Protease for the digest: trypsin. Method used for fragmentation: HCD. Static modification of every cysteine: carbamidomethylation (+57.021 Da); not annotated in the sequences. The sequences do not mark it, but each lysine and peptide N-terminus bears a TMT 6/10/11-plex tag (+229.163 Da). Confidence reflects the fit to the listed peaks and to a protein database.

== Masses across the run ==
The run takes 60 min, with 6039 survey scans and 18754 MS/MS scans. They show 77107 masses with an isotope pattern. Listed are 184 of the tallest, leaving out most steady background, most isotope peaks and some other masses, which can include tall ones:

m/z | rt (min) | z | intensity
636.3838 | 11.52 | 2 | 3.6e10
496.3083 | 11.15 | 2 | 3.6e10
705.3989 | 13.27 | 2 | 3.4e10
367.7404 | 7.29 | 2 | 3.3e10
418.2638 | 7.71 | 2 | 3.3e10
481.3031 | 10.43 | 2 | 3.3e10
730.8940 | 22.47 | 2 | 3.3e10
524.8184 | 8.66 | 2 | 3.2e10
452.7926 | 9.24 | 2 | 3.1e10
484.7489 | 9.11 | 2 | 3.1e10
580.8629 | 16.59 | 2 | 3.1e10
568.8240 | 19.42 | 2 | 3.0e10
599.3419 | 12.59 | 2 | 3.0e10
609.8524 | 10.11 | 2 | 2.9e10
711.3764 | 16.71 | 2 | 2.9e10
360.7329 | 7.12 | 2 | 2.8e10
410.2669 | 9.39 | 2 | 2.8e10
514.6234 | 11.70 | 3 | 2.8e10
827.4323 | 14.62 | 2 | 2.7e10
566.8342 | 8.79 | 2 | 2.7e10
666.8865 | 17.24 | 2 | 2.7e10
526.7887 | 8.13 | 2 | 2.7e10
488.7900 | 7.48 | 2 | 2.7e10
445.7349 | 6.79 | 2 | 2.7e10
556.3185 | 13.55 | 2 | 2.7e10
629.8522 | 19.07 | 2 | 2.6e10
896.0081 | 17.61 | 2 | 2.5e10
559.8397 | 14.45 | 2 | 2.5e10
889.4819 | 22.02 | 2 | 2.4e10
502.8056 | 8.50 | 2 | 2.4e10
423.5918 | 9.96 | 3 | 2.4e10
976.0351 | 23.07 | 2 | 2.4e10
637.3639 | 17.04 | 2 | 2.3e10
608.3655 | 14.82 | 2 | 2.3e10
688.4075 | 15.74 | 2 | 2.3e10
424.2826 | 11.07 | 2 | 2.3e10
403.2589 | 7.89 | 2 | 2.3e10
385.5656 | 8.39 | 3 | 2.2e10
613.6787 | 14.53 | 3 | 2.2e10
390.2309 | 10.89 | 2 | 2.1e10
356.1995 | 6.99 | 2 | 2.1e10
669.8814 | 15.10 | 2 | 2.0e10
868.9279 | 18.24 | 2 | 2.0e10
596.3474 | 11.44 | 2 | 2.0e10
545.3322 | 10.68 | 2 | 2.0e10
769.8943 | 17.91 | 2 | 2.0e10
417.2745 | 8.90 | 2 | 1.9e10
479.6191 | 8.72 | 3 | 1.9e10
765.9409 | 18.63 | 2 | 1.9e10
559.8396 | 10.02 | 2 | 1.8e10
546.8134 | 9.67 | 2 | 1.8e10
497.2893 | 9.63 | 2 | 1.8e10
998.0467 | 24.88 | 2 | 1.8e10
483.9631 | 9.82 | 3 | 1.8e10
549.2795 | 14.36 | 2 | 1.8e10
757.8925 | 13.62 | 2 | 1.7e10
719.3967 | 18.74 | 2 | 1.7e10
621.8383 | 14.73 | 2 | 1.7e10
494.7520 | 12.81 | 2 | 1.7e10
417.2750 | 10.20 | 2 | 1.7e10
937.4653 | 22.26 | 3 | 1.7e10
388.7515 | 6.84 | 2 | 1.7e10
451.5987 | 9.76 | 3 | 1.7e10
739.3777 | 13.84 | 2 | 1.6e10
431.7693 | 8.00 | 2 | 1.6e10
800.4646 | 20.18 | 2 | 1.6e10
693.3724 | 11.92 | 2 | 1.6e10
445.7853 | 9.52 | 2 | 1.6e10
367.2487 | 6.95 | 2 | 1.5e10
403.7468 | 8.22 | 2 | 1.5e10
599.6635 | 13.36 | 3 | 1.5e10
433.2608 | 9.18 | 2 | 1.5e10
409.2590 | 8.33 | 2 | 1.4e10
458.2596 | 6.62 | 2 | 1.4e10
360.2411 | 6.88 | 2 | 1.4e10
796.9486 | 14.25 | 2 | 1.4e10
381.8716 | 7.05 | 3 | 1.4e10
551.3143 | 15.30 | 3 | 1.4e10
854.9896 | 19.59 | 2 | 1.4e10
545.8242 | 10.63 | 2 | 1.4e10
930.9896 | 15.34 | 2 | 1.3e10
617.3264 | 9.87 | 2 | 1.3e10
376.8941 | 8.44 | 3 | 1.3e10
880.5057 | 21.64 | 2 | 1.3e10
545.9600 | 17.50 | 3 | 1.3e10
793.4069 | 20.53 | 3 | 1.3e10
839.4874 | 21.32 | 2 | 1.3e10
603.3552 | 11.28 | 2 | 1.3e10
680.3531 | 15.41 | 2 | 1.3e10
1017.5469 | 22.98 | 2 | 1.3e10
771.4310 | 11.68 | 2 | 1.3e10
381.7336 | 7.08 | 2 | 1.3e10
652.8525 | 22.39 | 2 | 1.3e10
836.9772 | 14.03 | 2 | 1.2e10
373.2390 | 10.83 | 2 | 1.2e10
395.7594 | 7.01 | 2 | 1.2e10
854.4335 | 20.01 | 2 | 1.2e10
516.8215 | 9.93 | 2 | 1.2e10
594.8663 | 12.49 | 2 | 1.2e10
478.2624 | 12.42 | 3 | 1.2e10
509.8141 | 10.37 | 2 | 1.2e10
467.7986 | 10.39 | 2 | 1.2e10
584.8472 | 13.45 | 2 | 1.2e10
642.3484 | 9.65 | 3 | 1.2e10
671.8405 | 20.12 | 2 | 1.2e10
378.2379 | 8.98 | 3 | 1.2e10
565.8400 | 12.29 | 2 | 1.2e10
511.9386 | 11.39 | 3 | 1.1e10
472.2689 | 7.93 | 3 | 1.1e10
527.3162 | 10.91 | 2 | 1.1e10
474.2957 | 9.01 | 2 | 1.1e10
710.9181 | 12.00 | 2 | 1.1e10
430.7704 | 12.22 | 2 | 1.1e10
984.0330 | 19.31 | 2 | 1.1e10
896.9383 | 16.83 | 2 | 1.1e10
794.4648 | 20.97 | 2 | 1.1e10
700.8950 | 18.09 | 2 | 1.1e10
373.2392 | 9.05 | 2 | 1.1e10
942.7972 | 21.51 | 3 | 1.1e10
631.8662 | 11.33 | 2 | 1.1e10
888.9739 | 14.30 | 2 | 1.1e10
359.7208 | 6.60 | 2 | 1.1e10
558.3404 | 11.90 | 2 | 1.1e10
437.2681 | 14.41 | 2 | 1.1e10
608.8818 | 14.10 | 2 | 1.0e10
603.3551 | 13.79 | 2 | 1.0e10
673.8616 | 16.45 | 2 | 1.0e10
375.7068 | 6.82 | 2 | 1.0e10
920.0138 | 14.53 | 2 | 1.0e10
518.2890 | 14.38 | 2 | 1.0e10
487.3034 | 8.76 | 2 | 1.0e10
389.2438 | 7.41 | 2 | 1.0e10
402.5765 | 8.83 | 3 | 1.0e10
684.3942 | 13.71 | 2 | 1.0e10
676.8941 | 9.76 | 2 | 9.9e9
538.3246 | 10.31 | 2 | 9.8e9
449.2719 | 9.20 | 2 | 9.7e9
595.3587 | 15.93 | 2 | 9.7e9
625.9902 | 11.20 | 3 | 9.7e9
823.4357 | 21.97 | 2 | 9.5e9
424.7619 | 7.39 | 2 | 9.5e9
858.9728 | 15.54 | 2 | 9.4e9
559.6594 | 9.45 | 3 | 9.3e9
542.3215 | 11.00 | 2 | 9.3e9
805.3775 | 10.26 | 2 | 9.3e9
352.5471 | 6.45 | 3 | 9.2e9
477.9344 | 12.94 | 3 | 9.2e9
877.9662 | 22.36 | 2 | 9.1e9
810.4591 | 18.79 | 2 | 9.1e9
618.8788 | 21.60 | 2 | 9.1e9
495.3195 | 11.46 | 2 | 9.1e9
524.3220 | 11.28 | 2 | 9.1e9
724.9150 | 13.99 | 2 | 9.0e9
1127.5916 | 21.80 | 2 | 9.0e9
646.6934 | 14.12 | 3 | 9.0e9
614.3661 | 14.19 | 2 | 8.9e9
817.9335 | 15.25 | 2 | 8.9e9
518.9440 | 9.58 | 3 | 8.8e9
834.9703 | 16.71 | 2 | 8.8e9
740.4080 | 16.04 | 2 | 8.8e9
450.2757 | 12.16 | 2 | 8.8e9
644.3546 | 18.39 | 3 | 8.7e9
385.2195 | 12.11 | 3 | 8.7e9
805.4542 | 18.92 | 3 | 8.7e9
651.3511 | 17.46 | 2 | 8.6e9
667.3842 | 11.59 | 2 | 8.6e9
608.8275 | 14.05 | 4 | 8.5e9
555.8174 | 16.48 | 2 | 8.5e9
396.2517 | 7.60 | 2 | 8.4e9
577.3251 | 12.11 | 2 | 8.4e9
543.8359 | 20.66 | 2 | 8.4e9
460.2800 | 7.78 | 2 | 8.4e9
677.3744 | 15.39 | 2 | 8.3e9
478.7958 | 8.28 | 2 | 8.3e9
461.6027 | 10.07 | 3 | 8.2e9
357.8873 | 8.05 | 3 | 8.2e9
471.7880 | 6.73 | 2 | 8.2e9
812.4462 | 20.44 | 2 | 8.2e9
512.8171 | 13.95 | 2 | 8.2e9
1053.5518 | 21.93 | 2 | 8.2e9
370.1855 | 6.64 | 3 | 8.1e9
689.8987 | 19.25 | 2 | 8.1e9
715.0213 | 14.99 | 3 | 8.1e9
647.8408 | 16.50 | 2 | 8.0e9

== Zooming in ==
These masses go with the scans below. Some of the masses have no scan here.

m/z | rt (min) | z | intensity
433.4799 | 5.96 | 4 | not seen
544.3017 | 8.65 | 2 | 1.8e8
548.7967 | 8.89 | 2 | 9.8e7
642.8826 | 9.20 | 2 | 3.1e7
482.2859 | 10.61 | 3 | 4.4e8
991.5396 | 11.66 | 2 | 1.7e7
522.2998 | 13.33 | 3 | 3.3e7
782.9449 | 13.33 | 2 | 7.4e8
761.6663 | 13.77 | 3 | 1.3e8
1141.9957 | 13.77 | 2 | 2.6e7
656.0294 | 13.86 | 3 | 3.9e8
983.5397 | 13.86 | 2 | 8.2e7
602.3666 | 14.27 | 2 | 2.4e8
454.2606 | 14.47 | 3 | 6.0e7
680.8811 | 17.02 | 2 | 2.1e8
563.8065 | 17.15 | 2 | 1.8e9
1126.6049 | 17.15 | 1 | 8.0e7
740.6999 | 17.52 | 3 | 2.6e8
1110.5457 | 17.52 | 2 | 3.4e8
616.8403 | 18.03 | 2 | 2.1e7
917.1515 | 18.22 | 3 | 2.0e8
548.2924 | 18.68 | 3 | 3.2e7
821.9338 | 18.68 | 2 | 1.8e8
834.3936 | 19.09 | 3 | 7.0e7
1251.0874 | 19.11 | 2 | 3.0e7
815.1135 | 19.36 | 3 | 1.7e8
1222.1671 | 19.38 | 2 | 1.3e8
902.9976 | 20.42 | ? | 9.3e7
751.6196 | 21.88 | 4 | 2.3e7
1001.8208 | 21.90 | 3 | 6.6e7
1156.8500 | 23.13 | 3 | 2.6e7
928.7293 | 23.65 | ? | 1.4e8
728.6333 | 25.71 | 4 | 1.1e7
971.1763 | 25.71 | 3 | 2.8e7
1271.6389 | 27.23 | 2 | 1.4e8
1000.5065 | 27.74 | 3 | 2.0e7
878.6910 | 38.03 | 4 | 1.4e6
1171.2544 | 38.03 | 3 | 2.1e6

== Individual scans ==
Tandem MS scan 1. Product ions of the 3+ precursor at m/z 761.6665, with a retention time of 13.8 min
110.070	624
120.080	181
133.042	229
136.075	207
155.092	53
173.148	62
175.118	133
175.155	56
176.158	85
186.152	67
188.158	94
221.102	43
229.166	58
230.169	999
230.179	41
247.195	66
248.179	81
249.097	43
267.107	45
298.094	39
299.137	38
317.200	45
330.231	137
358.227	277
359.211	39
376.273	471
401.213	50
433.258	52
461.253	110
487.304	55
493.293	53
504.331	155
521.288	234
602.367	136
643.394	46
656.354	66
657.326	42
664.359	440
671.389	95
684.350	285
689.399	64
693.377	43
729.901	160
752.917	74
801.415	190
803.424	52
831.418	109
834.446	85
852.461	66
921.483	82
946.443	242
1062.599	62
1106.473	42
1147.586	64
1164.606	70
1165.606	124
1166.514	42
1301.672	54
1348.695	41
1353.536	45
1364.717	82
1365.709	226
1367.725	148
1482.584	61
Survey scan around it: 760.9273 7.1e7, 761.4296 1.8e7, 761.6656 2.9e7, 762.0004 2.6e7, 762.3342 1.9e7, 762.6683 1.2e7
Interpreted peaks:
110.070	immonium H
120.080	immonium F
133.042	immonium C(cam)
136.075	immonium Y
230.169	tag ion
249.097	int(EH-H2O)
267.107	int(EH)
298.094	int(HC)
330.231	a1
358.227	b1
376.273	y1
401.213	y4 2+
487.304	y2-NH3
493.293	a2
504.331	y2
521.288	b2
656.354	a3
664.359	y3
684.350	b3
801.415	y4
803.424	a4
831.418	b4
946.443	b5
1106.473	b6
1353.536	b8
1482.584	b9
Leading candidate: QYYFDCSCEHCQK
Confidence in the match: 99%

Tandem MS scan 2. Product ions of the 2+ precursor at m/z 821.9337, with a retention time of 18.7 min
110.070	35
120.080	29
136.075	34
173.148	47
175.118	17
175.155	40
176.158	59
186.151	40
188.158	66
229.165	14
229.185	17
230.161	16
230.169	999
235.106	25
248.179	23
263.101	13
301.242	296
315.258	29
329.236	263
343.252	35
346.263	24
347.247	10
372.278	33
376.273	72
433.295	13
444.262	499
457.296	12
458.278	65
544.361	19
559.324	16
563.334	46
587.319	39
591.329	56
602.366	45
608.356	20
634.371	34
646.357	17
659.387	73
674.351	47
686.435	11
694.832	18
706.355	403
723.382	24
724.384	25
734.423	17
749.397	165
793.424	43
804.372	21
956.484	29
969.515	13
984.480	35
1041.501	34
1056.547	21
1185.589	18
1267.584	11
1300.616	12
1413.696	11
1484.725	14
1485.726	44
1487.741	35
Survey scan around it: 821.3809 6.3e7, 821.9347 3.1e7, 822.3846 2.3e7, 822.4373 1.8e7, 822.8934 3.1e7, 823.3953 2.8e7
Interpreted peaks:
120.080	immonium F
136.075	immonium Y
230.169	tag ion
315.258	a1
343.252	b1
376.273	y1
458.278	b2
559.324	a3
587.319	b3
602.366	y3
646.357	a4
659.387	y4
674.351	b4
956.484	a6
969.515	y6
984.480	b6
1041.501	b7
1056.547	y7
1185.589	y8
1267.584	b9
1300.616	y9
Leading candidate: LDESFYGPEK
Confidence in the match: 90%

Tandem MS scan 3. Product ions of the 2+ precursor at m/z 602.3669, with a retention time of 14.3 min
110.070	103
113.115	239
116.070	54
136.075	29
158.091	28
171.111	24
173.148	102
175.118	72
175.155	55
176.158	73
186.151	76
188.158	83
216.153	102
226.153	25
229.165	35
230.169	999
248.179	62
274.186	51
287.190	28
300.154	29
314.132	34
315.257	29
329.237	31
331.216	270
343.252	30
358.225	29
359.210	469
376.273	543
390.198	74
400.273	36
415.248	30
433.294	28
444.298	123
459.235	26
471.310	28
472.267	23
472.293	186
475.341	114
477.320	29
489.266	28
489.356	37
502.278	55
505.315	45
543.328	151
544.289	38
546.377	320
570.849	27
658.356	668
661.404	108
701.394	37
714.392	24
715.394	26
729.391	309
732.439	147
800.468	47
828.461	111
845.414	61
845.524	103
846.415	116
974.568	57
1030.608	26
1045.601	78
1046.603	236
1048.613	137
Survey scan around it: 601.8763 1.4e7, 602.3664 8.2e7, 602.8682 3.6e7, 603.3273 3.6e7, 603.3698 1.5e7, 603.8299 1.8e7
Interpreted peaks:
171.111	int(AV)
230.169	tag ion
300.154	int(IAD)
331.216	a1
359.210	b1
376.273	y1
444.298	a2
472.293	b2
475.341	y2
543.328	b3
546.377	y3
658.356	b4
661.404	y4
701.394	a5
729.391	b5
732.439	y5
800.468	a6
828.461	b6
845.524	y6
Leading candidate: EIADAVK
Confidence in the match: 98%

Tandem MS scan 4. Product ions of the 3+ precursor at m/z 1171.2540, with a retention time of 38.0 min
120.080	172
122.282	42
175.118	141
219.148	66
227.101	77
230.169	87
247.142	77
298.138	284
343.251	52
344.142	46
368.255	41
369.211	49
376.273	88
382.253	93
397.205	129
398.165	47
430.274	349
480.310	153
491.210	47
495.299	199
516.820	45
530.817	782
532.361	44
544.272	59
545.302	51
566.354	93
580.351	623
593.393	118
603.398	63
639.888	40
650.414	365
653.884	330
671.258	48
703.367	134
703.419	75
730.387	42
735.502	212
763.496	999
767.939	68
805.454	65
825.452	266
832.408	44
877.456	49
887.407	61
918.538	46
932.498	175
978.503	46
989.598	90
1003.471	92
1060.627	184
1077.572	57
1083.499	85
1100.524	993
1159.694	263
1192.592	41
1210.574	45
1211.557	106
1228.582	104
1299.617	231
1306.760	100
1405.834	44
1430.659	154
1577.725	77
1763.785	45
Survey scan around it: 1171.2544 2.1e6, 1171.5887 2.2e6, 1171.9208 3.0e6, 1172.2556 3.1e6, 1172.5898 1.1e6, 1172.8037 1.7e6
Interpreted peaks:
120.080	immonium F
175.118	y1
219.148	int(VF-CO)
227.101	int(PE)
230.169	tag ion
247.142	int(VF)
298.138	int(PEA)
343.251	b1
344.142	int(VED)
382.253	b5 2+
397.205	int(GIPE)
398.165	int(PGNE)
430.274	y4
480.310	b2
491.210	int(FVED)
495.299	b7 2+
530.817	b8 2+
544.272	int(PEAVF)
545.302	y5
580.351	b9 2+
593.393	b3
650.414	b4
653.884	b10 2+
703.367	y7
703.419	b11 2+
735.502	a5
763.496	b5
767.939	b12 2+
825.452	b13 2+
832.408	y8
932.498	b15 2+
989.598	b7
1003.471	y10
1060.627	b8
1083.499	y11-NH3
1100.524	y11
1159.694	b9
1210.574	y12-H2O
1211.557	y12-NH3
1228.582	y12
1299.617	y13
1306.760	b10
1405.834	b11
1430.659	y14
1577.725	y15
1763.785	y17
Leading candidate: LHLGIPEAVFVEDVDAFMAQPGNESADAALR
Confidence in the match: 99%

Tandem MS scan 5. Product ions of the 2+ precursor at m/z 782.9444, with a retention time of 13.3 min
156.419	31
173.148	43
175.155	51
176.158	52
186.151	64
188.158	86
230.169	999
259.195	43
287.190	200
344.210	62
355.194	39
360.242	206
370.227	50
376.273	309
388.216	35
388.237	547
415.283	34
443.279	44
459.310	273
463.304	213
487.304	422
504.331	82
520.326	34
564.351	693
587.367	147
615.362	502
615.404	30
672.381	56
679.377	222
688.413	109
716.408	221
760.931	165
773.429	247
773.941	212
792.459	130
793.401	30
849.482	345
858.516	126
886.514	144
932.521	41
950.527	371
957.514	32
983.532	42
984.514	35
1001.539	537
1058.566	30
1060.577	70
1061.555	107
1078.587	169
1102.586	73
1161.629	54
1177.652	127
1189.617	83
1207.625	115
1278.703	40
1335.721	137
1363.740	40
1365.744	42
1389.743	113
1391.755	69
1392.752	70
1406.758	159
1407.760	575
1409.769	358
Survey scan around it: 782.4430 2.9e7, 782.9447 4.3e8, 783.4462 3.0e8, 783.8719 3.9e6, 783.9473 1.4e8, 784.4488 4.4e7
Interpreted peaks:
230.169	tag ion
259.195	a1
287.190	b1
360.242	a2
370.227	b2-H2O
376.273	y1
388.216	y5-NH3 2+
388.237	b2
459.310	a3
463.304	y2
487.304	b3
564.351	y3
587.367	a4
615.362	b4
679.377	y4
688.413	a5
716.408	b5
773.429	b6
773.941	precursor-H2O 2+
792.459	y5
849.482	y6
858.516	a7
886.514	b7
932.521	y7-H2O
950.527	y7
983.532	b8-H2O
984.514	b8-NH3
1001.539	b8
1060.577	y8-H2O
1061.555	y8-NH3
1078.587	y8
1102.586	b9
1161.629	a10
1177.652	y9
1189.617	b10
1278.703	y10
Leading candidate: GTVQTGLDTSK
Confidence in the match: 99%

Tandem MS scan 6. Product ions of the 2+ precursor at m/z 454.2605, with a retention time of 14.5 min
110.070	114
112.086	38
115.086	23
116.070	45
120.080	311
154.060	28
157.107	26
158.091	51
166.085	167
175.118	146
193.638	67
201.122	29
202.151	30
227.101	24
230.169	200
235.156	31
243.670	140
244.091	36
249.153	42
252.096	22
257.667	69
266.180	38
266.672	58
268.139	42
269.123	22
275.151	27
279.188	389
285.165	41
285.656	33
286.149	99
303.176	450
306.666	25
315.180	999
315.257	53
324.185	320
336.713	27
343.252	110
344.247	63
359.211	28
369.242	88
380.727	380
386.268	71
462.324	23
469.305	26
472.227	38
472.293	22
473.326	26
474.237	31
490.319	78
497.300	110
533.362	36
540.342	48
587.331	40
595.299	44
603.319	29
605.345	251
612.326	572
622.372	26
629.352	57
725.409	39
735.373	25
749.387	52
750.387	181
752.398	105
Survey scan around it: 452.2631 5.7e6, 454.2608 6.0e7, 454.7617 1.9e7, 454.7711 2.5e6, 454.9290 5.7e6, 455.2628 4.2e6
Interpreted peaks: nothing assigned
Leading candidate: no peptide assigned

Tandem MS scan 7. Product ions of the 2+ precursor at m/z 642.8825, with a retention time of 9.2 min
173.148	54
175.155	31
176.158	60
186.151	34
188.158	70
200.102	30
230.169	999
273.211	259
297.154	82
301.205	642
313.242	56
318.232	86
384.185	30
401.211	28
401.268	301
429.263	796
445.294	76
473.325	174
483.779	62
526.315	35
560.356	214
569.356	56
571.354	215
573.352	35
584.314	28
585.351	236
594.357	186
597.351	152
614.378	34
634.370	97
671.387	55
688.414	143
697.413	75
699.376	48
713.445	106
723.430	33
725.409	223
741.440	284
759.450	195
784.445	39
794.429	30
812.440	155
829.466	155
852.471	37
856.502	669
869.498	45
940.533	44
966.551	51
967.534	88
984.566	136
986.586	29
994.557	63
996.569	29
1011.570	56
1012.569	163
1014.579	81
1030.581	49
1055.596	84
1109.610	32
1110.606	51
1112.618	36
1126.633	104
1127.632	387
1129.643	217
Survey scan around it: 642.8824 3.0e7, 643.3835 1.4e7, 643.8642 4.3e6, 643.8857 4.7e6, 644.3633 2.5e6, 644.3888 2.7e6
Interpreted peaks:
200.102	int(AQ)
230.169	tag ion
273.211	a1
297.154	int(QPA)
301.205	b1
384.185	int(PAQS)
401.268	a2
429.263	b2
445.294	int(SK)
473.325	y2
483.779	y7-H2O 2+
526.315	b3
560.356	y3
569.356	a4
573.352	int(QSK)
585.351	b7 2+
597.351	b4
634.370	precursor-NH3 2+
671.387	y4-NH3
688.414	y4
697.413	a5
725.409	b5
741.440	y5-H2O
759.450	y5
784.445	a6
794.429	b6-H2O
812.440	b6
856.502	y6
966.551	y7-H2O
967.534	y7-NH3
984.566	y7
Leading candidate: AQPAQSKP
Confidence in the match: 99%

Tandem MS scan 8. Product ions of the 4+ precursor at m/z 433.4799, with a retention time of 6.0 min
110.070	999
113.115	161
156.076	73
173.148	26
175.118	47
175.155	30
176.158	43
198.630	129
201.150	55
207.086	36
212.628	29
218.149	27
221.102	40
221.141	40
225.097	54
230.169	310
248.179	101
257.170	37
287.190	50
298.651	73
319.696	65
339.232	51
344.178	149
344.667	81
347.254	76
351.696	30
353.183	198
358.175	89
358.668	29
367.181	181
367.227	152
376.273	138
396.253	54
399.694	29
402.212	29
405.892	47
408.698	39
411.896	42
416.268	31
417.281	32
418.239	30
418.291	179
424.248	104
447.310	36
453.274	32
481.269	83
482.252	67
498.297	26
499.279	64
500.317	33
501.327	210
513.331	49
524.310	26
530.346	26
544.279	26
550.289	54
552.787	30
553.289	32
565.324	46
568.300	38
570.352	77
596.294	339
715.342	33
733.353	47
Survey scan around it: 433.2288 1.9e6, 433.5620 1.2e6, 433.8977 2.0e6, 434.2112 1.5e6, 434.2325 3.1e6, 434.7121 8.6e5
Interpreted peaks:
110.070	immonium H
212.628	b2 2+
230.169	tag ion
257.170	y2 2+
287.190	b1
376.273	y1
396.253	a2
418.239	y5 2+
424.248	b2
513.331	y2
524.310	a3
570.352	y3
Leading candidate: GHQTQDHQGHK
Confidence in the match: 65%

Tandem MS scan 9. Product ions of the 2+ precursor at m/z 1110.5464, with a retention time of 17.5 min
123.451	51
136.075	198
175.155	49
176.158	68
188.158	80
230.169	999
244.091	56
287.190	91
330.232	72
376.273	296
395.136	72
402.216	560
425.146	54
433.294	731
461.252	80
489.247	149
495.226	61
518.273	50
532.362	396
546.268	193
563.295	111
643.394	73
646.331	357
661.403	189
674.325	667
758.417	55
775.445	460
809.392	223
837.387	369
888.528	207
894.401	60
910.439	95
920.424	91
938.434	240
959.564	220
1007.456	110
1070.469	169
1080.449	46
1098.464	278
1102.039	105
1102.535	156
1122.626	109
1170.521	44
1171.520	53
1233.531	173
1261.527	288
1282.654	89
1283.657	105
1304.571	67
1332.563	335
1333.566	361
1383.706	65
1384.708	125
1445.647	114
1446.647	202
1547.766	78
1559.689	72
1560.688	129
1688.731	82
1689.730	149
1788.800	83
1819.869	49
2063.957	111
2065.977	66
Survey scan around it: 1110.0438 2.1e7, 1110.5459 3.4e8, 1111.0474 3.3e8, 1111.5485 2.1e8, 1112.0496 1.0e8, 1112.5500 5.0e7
Interpreted peaks:
136.075	immonium Y
230.169	tag ion
244.091	int(NE)
287.190	b1
376.273	y1
395.136	int(CYA)
402.216	b2
425.146	int(YTC)
433.294	y2
461.252	a3
489.247	b3
518.273	a4
532.362	y3
546.268	b4
643.394	y4-H2O
646.331	a5
661.403	y4
674.325	b5
758.417	y5-NH3
775.445	y5
809.392	a6
837.387	b6
888.528	y6
910.439	a7
920.424	b7-H2O
938.434	b7
959.564	y7
1070.469	a8
1080.449	b8-H2O
1098.464	b8
1102.039	precursor-NH3 2+
1102.535	precursor-NH3 2+ isotope
1122.626	y8
1233.531	a9
1261.527	b9
1282.654	y9
1283.657	y9 isotope
1304.571	a10
1332.563	b10
1333.566	b10 isotope
1383.706	y10
1445.647	b11
1559.689	b12
1560.688	b12 isotope
1688.731	b13
1689.730	b13 isotope
Leading candidate: GDSGQYTCYAINEVGK
Confidence in the match: 99%

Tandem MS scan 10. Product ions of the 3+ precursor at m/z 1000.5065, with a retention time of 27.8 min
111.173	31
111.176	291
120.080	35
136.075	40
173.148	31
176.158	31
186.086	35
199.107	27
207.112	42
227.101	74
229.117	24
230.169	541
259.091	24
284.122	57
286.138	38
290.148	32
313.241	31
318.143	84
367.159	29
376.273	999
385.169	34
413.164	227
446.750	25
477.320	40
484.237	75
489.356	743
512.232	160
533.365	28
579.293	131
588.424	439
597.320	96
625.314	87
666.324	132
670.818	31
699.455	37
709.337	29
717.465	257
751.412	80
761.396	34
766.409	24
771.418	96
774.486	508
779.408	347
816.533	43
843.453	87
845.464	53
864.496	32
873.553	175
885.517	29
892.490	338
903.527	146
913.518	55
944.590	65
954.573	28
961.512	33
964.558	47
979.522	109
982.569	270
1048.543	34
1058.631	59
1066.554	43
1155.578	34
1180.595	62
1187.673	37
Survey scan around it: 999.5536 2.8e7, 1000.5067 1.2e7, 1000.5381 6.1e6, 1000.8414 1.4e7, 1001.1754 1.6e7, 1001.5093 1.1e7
Interpreted peaks:
120.080	immonium F
186.086	int(NA)
229.117	int(VE)
230.169	tag ion
259.091	int(EE)
286.138	int(GVE)
376.273	y1
489.356	y2
579.293	b3
588.424	y3
666.324	b4
699.455	y4-H2O
717.465	y4
751.412	a5
761.396	b5-H2O
779.408	b5
816.533	y5
864.496	a6
873.553	y6
892.490	b6
944.590	y7
961.512	b7-H2O
979.522	b7
1048.543	b8-H2O
1058.631	y8
1066.554	b8
1180.595	b9
1187.673	y9
Leading candidate: SFDSLISSNCTEELENAGVEVLK
Confidence in the match: 99%

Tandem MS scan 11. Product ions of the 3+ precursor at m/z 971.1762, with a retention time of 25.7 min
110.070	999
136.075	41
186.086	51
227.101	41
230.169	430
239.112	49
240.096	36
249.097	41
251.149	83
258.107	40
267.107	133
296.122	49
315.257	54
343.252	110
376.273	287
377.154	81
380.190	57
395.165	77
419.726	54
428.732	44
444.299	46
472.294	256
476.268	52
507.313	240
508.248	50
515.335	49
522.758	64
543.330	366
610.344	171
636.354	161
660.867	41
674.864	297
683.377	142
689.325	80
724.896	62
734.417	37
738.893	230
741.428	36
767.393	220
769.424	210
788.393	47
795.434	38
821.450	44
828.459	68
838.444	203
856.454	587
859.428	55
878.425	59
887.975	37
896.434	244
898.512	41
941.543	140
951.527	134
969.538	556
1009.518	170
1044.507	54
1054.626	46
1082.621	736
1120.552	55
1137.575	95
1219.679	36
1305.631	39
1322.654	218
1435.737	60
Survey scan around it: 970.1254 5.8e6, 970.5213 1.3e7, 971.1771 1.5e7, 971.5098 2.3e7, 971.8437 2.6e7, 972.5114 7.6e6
Interpreted peaks:
110.070	immonium H
186.086	int(GQ)
227.101	int(PE)
230.169	tag ion
239.112	int(HE-CO)
240.096	int(EQ-H2O)
249.097	int(HE-H2O)
251.149	int(LH)
258.107	int(EQ)
267.107	int(HE)
315.257	a1
343.252	b1
376.273	y1
377.154	int(HEQ-H2O)
380.190	int(LHE)
395.165	int(HEQ)
444.299	a2
472.294	b2
507.313	y2
508.248	int(LHEQ)
515.335	a3
543.330	b3
610.344	b9 2+
636.354	y3
674.864	b10 2+
738.893	b11 2+
741.428	a5
767.393	y4
769.424	b5
795.434	b12 2+
828.459	a6
838.444	b6-H2O
856.454	b6
878.425	y5-H2O
887.975	b14 2+
896.434	y5
941.543	a7
951.527	b7-H2O
969.538	b7
1009.518	y6
1054.626	a8
1082.621	b8
1120.552	y7-NH3
1137.575	y7
1219.679	b9
1305.631	y9-NH3
1322.654	y9
1435.737	y10
Leading candidate: LEAPESILHEQIGQQIEMEMK
Confidence in the match: 99%

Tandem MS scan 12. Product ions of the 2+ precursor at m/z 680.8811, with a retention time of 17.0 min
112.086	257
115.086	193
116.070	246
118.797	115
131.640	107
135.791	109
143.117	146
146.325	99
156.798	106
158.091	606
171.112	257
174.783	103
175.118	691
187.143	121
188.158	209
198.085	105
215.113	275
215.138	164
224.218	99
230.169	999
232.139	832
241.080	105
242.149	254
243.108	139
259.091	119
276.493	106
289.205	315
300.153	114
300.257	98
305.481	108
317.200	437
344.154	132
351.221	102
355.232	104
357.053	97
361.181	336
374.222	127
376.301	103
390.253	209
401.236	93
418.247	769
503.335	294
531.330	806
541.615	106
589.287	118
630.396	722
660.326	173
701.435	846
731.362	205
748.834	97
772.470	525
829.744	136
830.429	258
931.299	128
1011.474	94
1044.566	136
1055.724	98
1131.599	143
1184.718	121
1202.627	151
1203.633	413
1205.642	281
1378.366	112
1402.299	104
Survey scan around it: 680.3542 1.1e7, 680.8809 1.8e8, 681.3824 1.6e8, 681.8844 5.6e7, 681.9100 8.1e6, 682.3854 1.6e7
Interpreted peaks:
112.086	immonium R-NH3
143.117	int(VA-CO)
158.091	y1-NH3
171.112	int(VA)
175.118	y1
187.143	int(TI-CO)
215.113	y2-NH3
215.138	int(TI)
230.169	tag ion
232.139	y2
241.080	int(EE-H2O)
242.149	int(VAA)
259.091	int(EE)
289.205	a1
300.153	int(AVE)
317.200	b1
344.154	y3-NH3
355.232	int(IVAA)
361.181	y3
390.253	a2
418.247	b2
503.335	a3
531.330	b3
589.287	y5
630.396	b4
660.326	y6
701.435	b5
731.362	y7
772.470	b6
830.429	y8
1044.566	y10
Leading candidate: STIVAAVEEGR
Confidence in the match: 99%

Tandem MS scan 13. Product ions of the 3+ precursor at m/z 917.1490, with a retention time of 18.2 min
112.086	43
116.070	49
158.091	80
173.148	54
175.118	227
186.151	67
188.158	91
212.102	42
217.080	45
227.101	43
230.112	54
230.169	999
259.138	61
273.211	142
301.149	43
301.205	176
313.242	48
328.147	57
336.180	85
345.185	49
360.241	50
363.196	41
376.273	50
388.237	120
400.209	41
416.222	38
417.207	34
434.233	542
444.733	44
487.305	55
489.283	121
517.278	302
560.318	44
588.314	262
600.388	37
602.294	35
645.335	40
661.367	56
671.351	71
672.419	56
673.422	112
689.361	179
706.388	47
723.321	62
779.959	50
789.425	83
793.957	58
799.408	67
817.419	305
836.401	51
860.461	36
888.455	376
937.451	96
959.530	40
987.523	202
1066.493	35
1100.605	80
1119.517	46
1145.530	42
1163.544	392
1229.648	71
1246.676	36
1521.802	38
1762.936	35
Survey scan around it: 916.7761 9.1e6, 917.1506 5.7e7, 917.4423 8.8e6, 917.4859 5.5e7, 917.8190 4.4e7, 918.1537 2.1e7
Interpreted peaks:
112.086	immonium R-NH3
158.091	y1-NH3
175.118	y1
212.102	int(TQ-H2O)
217.080	int(SE)
227.101	int(PE)
230.112	int(TQ)
230.169	tag ion
259.138	y2-NH3
273.211	a1
301.149	int(ATQ)
301.205	b1
328.147	int(PET)
345.185	y3-H2O
360.241	a2
363.196	y3
388.237	b2
416.222	y4-H2O
417.207	y4-NH3
434.233	y4
487.305	int(EK)
489.283	a3
517.278	b3
560.318	a4
588.314	b4
600.388	int(LEK)
661.367	a5
671.351	b5-H2O
689.361	b5
723.321	y7
789.425	a6
793.957	b11 2+
799.408	b6-H2O
817.419	b6
836.401	y8
860.461	a7
888.455	b7
937.451	y9
959.530	a8
987.523	b8
1066.493	y10
1100.605	b9
1145.530	y11-H2O
1163.544	y11
1229.648	b10
1762.936	y14
Leading candidate: ASEATQAVLEKPETLSSDASTR
Confidence in the match: 99%

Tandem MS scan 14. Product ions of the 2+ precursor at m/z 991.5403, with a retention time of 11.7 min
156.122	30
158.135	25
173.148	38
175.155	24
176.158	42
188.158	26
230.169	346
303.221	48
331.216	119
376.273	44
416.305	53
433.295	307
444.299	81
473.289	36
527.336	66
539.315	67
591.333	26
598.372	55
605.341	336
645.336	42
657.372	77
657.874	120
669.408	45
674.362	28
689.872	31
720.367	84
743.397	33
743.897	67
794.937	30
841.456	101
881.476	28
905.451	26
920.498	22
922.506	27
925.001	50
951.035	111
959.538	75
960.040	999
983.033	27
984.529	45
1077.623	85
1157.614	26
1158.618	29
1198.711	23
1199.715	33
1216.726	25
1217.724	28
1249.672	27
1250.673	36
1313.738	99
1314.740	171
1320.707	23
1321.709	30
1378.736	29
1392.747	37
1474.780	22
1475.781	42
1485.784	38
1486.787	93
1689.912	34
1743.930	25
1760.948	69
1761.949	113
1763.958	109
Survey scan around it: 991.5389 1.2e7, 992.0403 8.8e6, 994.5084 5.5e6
Interpreted peaks:
230.169	tag ion
303.221	a1
331.216	b1
376.273	y1
416.305	a2
433.295	y2
444.299	b2
527.336	b3-CH4SO
539.315	y6 2+
591.333	b3
598.372	b4-CH4SO
605.341	y4
645.336	int(GDKD)
669.408	b5-CH4SO
720.367	y5
841.456	b7-CH4SO
905.451	b7
959.538	precursor-CH4SO 2+
983.033	precursor-NH3 2+
1077.623	y6
1198.711	b8-CH4SO
1199.715	b8-CH4SO isotope
1249.672	y8
1250.673	y8 isotope
1313.738	b9-CH4SO
1320.707	y9
1321.709	y9 isotope
1474.780	y11-CH4SO
1485.784	b11-CH4SO
Leading candidate: TLM[Oxidation]AAGDKDGDGK
Confidence in the match: 99%

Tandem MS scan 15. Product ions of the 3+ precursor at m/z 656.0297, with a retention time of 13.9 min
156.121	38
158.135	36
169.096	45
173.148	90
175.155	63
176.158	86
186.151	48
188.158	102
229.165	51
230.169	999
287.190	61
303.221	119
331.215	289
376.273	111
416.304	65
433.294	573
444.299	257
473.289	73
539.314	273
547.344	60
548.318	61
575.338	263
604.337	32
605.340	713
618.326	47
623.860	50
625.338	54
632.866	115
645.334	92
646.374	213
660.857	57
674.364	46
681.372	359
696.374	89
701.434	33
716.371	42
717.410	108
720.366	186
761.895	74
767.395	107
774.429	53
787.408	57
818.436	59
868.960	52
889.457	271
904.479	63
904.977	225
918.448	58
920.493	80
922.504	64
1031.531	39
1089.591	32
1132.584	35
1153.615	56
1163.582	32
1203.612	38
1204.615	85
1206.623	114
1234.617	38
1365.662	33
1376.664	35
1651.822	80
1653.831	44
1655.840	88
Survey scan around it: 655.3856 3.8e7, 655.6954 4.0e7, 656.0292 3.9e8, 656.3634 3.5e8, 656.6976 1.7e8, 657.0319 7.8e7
Against scan 14, this peptide measures about 16.00 Da lighter. Shared peaks include scan 14's b1, b2, y1, y2, y4, y5 and y6 2+. Moved by the same mass: that scan's b3 to 575.338, b7 to 889.457.
Interpreted peaks:
230.169	tag ion
303.221	a1
331.215	b1
376.273	y1
416.304	a2
433.294	y2
444.299	b2
473.289	int(DK)
539.314	y6 2+
547.344	a3
548.318	y3
575.338	b3
605.340	y4
623.860	b8 2+
625.338	y8 2+
645.334	int(GDKD)
646.374	b4
660.857	y9 2+
681.372	b9 2+
696.374	y10 2+
717.410	b5
720.366	y5
761.895	y11 2+
767.395	b11 2+
774.429	b6
818.436	y12 2+
889.457	b7
Leading candidate: TLMAAGDKDGDGK
Confidence in the match: 99%

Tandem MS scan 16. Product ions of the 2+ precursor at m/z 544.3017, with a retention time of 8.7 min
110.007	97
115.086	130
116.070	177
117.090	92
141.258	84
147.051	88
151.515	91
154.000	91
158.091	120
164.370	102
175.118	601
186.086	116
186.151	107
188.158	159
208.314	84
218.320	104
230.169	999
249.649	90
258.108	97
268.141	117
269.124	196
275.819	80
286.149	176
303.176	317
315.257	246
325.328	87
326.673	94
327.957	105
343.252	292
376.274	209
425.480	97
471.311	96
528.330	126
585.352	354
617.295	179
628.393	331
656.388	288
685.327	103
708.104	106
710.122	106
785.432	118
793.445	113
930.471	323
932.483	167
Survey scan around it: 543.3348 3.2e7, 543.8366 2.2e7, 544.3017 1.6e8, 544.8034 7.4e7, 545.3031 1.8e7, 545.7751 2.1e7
Interpreted peaks:
158.091	y1-NH3
175.118	y1
186.086	int(GGA)
230.169	tag ion
258.108	int(GAE)
286.149	y2-NH3
303.176	y2
315.257	a1
343.252	b1
471.311	b2
528.330	b3
585.352	b4
617.295	y6
628.393	a5
656.388	b5
785.432	b6
Leading candidate: LQGGAEQR
Confidence in the match: 99%

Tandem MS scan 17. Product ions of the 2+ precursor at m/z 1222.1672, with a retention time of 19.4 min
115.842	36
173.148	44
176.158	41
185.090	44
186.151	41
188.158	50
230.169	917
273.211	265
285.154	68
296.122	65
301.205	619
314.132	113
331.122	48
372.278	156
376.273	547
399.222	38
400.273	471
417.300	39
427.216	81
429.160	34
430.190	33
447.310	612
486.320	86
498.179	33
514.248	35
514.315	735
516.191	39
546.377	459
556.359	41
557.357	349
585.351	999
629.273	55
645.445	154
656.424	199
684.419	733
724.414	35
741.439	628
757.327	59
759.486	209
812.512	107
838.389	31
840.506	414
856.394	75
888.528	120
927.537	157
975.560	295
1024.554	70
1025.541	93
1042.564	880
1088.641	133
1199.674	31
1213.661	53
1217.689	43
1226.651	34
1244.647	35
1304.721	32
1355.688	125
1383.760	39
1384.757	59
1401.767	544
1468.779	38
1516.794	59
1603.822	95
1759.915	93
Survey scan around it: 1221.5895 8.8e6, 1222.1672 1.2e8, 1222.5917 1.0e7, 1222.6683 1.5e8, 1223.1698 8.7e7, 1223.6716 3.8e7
Interpreted peaks:
185.090	int(PS)
230.169	tag ion
273.211	a1
285.154	int(VNA)
296.122	int(PSE-H2O)
301.205	b1
314.132	int(PSE)
331.122	int(SEN)
372.278	a2
376.273	y1
400.273	b2
427.216	int(PSEI)
429.160	int(DPSE)
430.190	int(SENV)
447.310	y2
486.320	a3
514.248	int(PSEIS)
514.315	b3
546.377	y3
557.357	a4
585.351	b4
645.445	y4
656.424	a5
684.419	b5
724.414	b6-NH3
741.439	b6
759.486	y5
812.512	a7
840.506	b7
888.528	y6
927.537	b8
975.560	y7
1024.554	b9-H2O
1025.541	b9-NH3
1042.564	b9
1088.641	y8
1199.674	y9-H2O
1213.661	precursor-NH3 2+
1217.689	y9
1226.651	b11
1304.721	y10
1355.688	b12
1383.760	y11-H2O
1384.757	y11-H2O isotope
1401.767	y11
1468.779	b13
1516.794	y12
1603.822	y13
1759.915	y15
Leading candidate: AVNAVGVSDPSEISENVVAK
Confidence in the match: 99%

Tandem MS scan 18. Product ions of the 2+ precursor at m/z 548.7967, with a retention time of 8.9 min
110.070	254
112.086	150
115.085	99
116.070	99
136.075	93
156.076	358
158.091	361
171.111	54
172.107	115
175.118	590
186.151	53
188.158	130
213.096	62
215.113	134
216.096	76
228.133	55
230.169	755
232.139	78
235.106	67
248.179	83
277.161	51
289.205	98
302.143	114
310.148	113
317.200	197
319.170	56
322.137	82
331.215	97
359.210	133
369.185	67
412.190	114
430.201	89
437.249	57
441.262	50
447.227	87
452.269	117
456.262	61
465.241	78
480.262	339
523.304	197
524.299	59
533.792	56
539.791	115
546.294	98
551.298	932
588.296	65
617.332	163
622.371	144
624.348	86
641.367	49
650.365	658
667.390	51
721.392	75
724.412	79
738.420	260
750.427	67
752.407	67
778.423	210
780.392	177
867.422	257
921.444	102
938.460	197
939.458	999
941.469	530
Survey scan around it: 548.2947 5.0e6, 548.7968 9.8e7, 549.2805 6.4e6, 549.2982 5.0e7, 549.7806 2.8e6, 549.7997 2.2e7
Interpreted peaks:
112.086	immonium R-NH3
136.075	immonium Y
158.091	y1-NH3
171.111	int(AV)
175.118	y1
215.113	y2-NH3
216.096	int(QS)
228.133	int(VQ)
230.169	tag ion
232.139	y2
235.106	int(YA)
289.205	a1
302.143	y3-NH3
317.200	b1
319.170	y3
430.201	y4-NH3
447.227	y4
452.269	a2
480.262	b2
523.304	a3
539.791	precursor-H2O 2+
546.294	y5
551.298	b3
617.332	y6
622.371	a4
650.365	b4
750.427	a5
778.423	b5
780.392	y7
Leading candidate: SYAVQSGR
Confidence in the match: 99%

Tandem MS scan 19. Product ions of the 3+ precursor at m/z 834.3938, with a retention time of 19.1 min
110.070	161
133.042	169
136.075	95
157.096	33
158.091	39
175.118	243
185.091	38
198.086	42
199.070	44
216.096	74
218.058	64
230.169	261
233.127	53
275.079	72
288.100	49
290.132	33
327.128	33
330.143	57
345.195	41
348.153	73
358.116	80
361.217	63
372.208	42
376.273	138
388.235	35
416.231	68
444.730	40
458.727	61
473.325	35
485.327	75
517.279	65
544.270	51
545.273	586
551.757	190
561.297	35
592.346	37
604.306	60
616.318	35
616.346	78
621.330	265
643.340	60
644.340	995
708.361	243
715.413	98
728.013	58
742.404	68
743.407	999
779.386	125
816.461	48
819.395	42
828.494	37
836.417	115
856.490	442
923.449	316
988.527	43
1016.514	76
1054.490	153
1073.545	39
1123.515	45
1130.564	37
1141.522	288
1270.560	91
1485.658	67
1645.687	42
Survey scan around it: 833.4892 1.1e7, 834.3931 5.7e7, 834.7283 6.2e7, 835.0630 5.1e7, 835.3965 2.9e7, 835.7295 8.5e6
Interpreted peaks:
133.042	immonium C(cam)
136.075	immonium Y
157.096	int(SP-CO)
158.091	y1-NH3
175.118	y1
185.091	int(SP)
198.086	int(SQ-H2O)
216.096	int(SQ)
218.058	int(CG)
230.169	tag ion
275.079	int(CGG)
330.143	int(SPY-H2O)
345.195	b1
348.153	int(SPY)
361.217	y3
388.235	a2
416.231	b2
517.279	a3
545.273	b3
604.306	y5-NH3
616.346	a4
621.330	y5
644.340	b4
708.361	y6
715.413	a5
743.407	b5
819.395	y7-NH3
828.494	a6
836.417	y7
856.490	b6
923.449	y8
988.527	a7
1016.514	b7
1054.490	y9
1073.545	b8
1123.515	y10-H2O
1130.564	b9
1141.522	y10
1270.560	y11
1485.658	y14
1645.687	y15
Leading candidate: DAEVVLCGGTESMSQSPYSVR
Confidence in the match: 99%

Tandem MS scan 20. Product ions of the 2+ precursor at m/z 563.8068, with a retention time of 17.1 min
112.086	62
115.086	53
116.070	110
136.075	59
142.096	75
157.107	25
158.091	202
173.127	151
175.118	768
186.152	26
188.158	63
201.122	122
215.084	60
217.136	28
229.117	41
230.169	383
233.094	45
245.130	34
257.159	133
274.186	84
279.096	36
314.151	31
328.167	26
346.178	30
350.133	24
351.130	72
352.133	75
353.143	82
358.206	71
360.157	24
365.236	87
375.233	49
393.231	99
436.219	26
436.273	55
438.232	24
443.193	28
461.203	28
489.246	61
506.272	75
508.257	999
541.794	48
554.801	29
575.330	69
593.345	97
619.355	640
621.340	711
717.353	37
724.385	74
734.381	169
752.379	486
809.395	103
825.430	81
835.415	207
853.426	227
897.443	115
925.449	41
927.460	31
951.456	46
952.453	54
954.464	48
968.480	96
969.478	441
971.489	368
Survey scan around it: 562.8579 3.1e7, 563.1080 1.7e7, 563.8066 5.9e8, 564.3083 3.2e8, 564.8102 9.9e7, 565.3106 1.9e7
Interpreted peaks:
112.086	immonium R-NH3
136.075	immonium Y
157.107	y1-H2O
158.091	y1-NH3
173.127	int(TV-CO)
175.118	y1
201.122	int(TV)
215.084	int(MT-H2O)
217.136	int(IM-CO)
229.117	int(DI)
230.169	tag ion
233.094	int(MT)
245.130	int(IM)
257.159	y2-NH3
274.186	y2
328.167	int(IMT-H2O)
346.178	int(IMT)
358.206	y3-NH3
360.157	int(DIM)
365.236	a1
375.233	y3
393.231	b1
461.203	int(DIMT)
489.246	y4-NH3
506.272	y4
508.257	b2
554.801	precursor-H2O 2+
593.345	a3
619.355	y5
621.340	b3
717.353	y6-NH3
724.385	a4
734.381	y6
752.379	b4
825.430	a5
835.415	b5-H2O
853.426	b5
Leading candidate: YDIMTVR
Confidence in the match: 99%

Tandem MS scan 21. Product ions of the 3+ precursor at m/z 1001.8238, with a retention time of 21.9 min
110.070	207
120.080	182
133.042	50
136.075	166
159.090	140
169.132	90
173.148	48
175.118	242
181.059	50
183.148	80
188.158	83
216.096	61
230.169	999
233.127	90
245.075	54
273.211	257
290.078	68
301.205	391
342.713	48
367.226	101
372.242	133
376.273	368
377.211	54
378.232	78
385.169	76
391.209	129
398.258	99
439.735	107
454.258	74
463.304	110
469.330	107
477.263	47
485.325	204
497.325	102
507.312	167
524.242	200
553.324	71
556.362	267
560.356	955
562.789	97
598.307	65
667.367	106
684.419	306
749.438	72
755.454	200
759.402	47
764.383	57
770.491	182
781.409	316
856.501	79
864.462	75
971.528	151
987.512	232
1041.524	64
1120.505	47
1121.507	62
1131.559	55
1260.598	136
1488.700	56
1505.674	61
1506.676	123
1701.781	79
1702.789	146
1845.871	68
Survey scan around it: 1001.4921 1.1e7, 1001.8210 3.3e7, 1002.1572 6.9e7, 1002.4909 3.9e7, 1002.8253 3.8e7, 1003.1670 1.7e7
Interpreted peaks:
133.042	immonium C(cam)
159.090	immonium W
230.169	tag ion
273.211	a1
290.078	int(CE)
301.205	b1
372.242	b2
376.273	y1
463.304	y2
485.325	b3
556.362	b4
560.356	y3
684.419	b5
755.454	b6
770.491	y5
856.501	b7
971.528	b8
1131.559	b9
1260.598	b10
1488.700	b12
Leading candidate: AALAQATDCEVEQWNSDDPIPSK
Confidence in the match: 99%

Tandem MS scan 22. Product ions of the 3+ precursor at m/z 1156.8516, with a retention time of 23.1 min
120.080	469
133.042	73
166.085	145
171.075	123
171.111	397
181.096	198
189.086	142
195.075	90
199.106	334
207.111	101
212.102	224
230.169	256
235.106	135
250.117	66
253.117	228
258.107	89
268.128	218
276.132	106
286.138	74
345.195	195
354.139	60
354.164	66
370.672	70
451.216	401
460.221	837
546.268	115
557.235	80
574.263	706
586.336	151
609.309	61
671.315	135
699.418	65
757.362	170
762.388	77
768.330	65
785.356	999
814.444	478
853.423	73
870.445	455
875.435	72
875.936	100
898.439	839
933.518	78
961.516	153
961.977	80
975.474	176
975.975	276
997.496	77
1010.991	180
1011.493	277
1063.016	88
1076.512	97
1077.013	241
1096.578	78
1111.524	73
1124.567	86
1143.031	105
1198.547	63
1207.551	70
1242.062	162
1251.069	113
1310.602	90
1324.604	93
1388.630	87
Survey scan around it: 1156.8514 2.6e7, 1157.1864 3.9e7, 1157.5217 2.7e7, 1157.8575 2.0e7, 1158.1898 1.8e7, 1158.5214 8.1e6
Interpreted peaks:
120.080	immonium F
133.042	immonium C(cam)
166.085	y1
171.075	int(TS-H2O)
171.111	int(PT-CO)
181.096	int(PT-H2O)
189.086	int(TS)
199.106	int(PT)
212.102	int(NP)
230.169	tag ion
235.106	y2-H2O
253.117	y2
258.107	int(QE)
268.128	int(PTS-H2O)
276.132	int(FQ)
286.138	int(PTS)
345.195	b1
354.164	y3
451.216	y4
460.221	b2
546.268	a3
557.235	b3-NH3
574.263	b3
671.315	b4
757.362	a5
762.388	b11 2+
768.330	b5-NH3
785.356	b5
870.445	a6
875.435	b13 2+
875.936	b13 2+ isotope
898.439	b6
975.474	b15 2+
975.975	b15 2+ isotope
1010.991	b16 2+
1011.493	b16 2+ isotope
1076.512	b17 2+
1077.013	b17 2+ isotope
1198.547	b19-NH3 2+
1242.062	b20-NH3 2+
Leading candidate: DDNPNLPPFQRPEAEAMCTSFQENPTSF
Confidence in the match: 99%

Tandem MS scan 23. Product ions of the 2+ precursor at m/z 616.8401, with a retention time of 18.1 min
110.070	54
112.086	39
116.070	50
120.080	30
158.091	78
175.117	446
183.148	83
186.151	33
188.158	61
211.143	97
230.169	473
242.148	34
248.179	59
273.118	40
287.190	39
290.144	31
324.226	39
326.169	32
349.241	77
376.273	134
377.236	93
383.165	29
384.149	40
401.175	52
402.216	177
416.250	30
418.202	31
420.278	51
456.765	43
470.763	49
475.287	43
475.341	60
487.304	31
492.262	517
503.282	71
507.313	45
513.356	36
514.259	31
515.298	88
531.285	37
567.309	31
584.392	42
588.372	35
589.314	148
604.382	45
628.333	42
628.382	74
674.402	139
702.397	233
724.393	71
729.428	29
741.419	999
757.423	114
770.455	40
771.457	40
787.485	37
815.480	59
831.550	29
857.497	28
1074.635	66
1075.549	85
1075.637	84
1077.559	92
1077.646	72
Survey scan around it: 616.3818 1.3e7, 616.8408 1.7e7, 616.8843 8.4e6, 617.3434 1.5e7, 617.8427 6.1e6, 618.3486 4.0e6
Interpreted peaks:
112.086	immonium R-NH3
120.080	immonium F
158.091	y1-NH3
175.117	y1
183.148	int(PI-CO)
211.143	int(PI)
230.169	tag ion
242.148	int(IQ)
273.118	y2-NH3
290.144	y2
324.226	int(PII)
326.169	int(DPI)
349.241	a1
377.236	b1
401.175	y3-NH3
418.202	y3
492.262	b2
514.259	y4-NH3
531.285	y4
567.309	int(PIIQD)
589.314	b3
674.402	a4
702.397	b4
724.393	y6-NH3
741.419	y6
787.485	a5
815.480	b5
Leading candidate: FDPIIQDR
Confidence in the match: 99%

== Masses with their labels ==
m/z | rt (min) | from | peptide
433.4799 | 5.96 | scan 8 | GHQTQDHQGHK (uncertain)
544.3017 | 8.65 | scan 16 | LQGGAEQR
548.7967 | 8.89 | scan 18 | SYAVQSGR
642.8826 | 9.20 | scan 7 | AQPAQSKP
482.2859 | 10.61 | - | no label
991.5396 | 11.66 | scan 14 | TLM[Oxidation]AAGDKDGDGK
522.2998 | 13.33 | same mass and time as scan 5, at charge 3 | GTVQTGLDTSK
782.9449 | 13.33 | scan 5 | GTVQTGLDTSK
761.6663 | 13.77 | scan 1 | QYYFDCSCEHCQK
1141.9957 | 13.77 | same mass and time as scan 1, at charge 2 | QYYFDCSCEHCQK
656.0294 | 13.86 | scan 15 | TLMAAGDKDGDGK
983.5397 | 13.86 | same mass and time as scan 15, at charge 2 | TLMAAGDKDGDGK
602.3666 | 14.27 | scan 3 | EIADAVK
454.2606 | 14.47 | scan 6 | no label
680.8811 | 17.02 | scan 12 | STIVAAVEEGR
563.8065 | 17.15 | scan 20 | YDIMTVR
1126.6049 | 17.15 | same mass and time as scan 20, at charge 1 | YDIMTVR
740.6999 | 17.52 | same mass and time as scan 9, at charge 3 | GDSGQYTCYAINEVGK
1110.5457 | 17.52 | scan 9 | GDSGQYTCYAINEVGK
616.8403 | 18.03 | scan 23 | FDPIIQDR
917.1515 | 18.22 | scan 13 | ASEATQAVLEKPETLSSDASTR
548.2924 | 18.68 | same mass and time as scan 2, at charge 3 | LDESFYGPEK
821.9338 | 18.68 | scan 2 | LDESFYGPEK
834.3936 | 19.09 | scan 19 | DAEVVLCGGTESMSQSPYSVR
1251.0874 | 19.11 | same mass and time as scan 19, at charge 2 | DAEVVLCGGTESMSQSPYSVR
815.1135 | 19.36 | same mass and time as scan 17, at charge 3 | AVNAVGVSDPSEISENVVAK
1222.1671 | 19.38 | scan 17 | AVNAVGVSDPSEISENVVAK
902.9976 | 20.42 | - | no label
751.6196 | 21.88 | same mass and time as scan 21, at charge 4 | AALAQATDCEVEQWNSDDPIPSK
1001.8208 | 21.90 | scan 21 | AALAQATDCEVEQWNSDDPIPSK
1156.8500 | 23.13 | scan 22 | DDNPNLPPFQRPEAEAMCTSFQENPTSF
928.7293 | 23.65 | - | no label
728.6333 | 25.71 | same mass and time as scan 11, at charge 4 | LEAPESILHEQIGQQIEMEMK
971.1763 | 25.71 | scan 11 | LEAPESILHEQIGQQIEMEMK
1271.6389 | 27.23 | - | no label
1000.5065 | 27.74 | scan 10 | SFDSLISSNCTEELENAGVEVLK
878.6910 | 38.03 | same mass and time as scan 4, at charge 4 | LHLGIPEAVFVEDVDAFMAQPGNESADAALR
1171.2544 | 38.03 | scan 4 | LHLGIPEAVFVEDVDAFMAQPGNESADAALR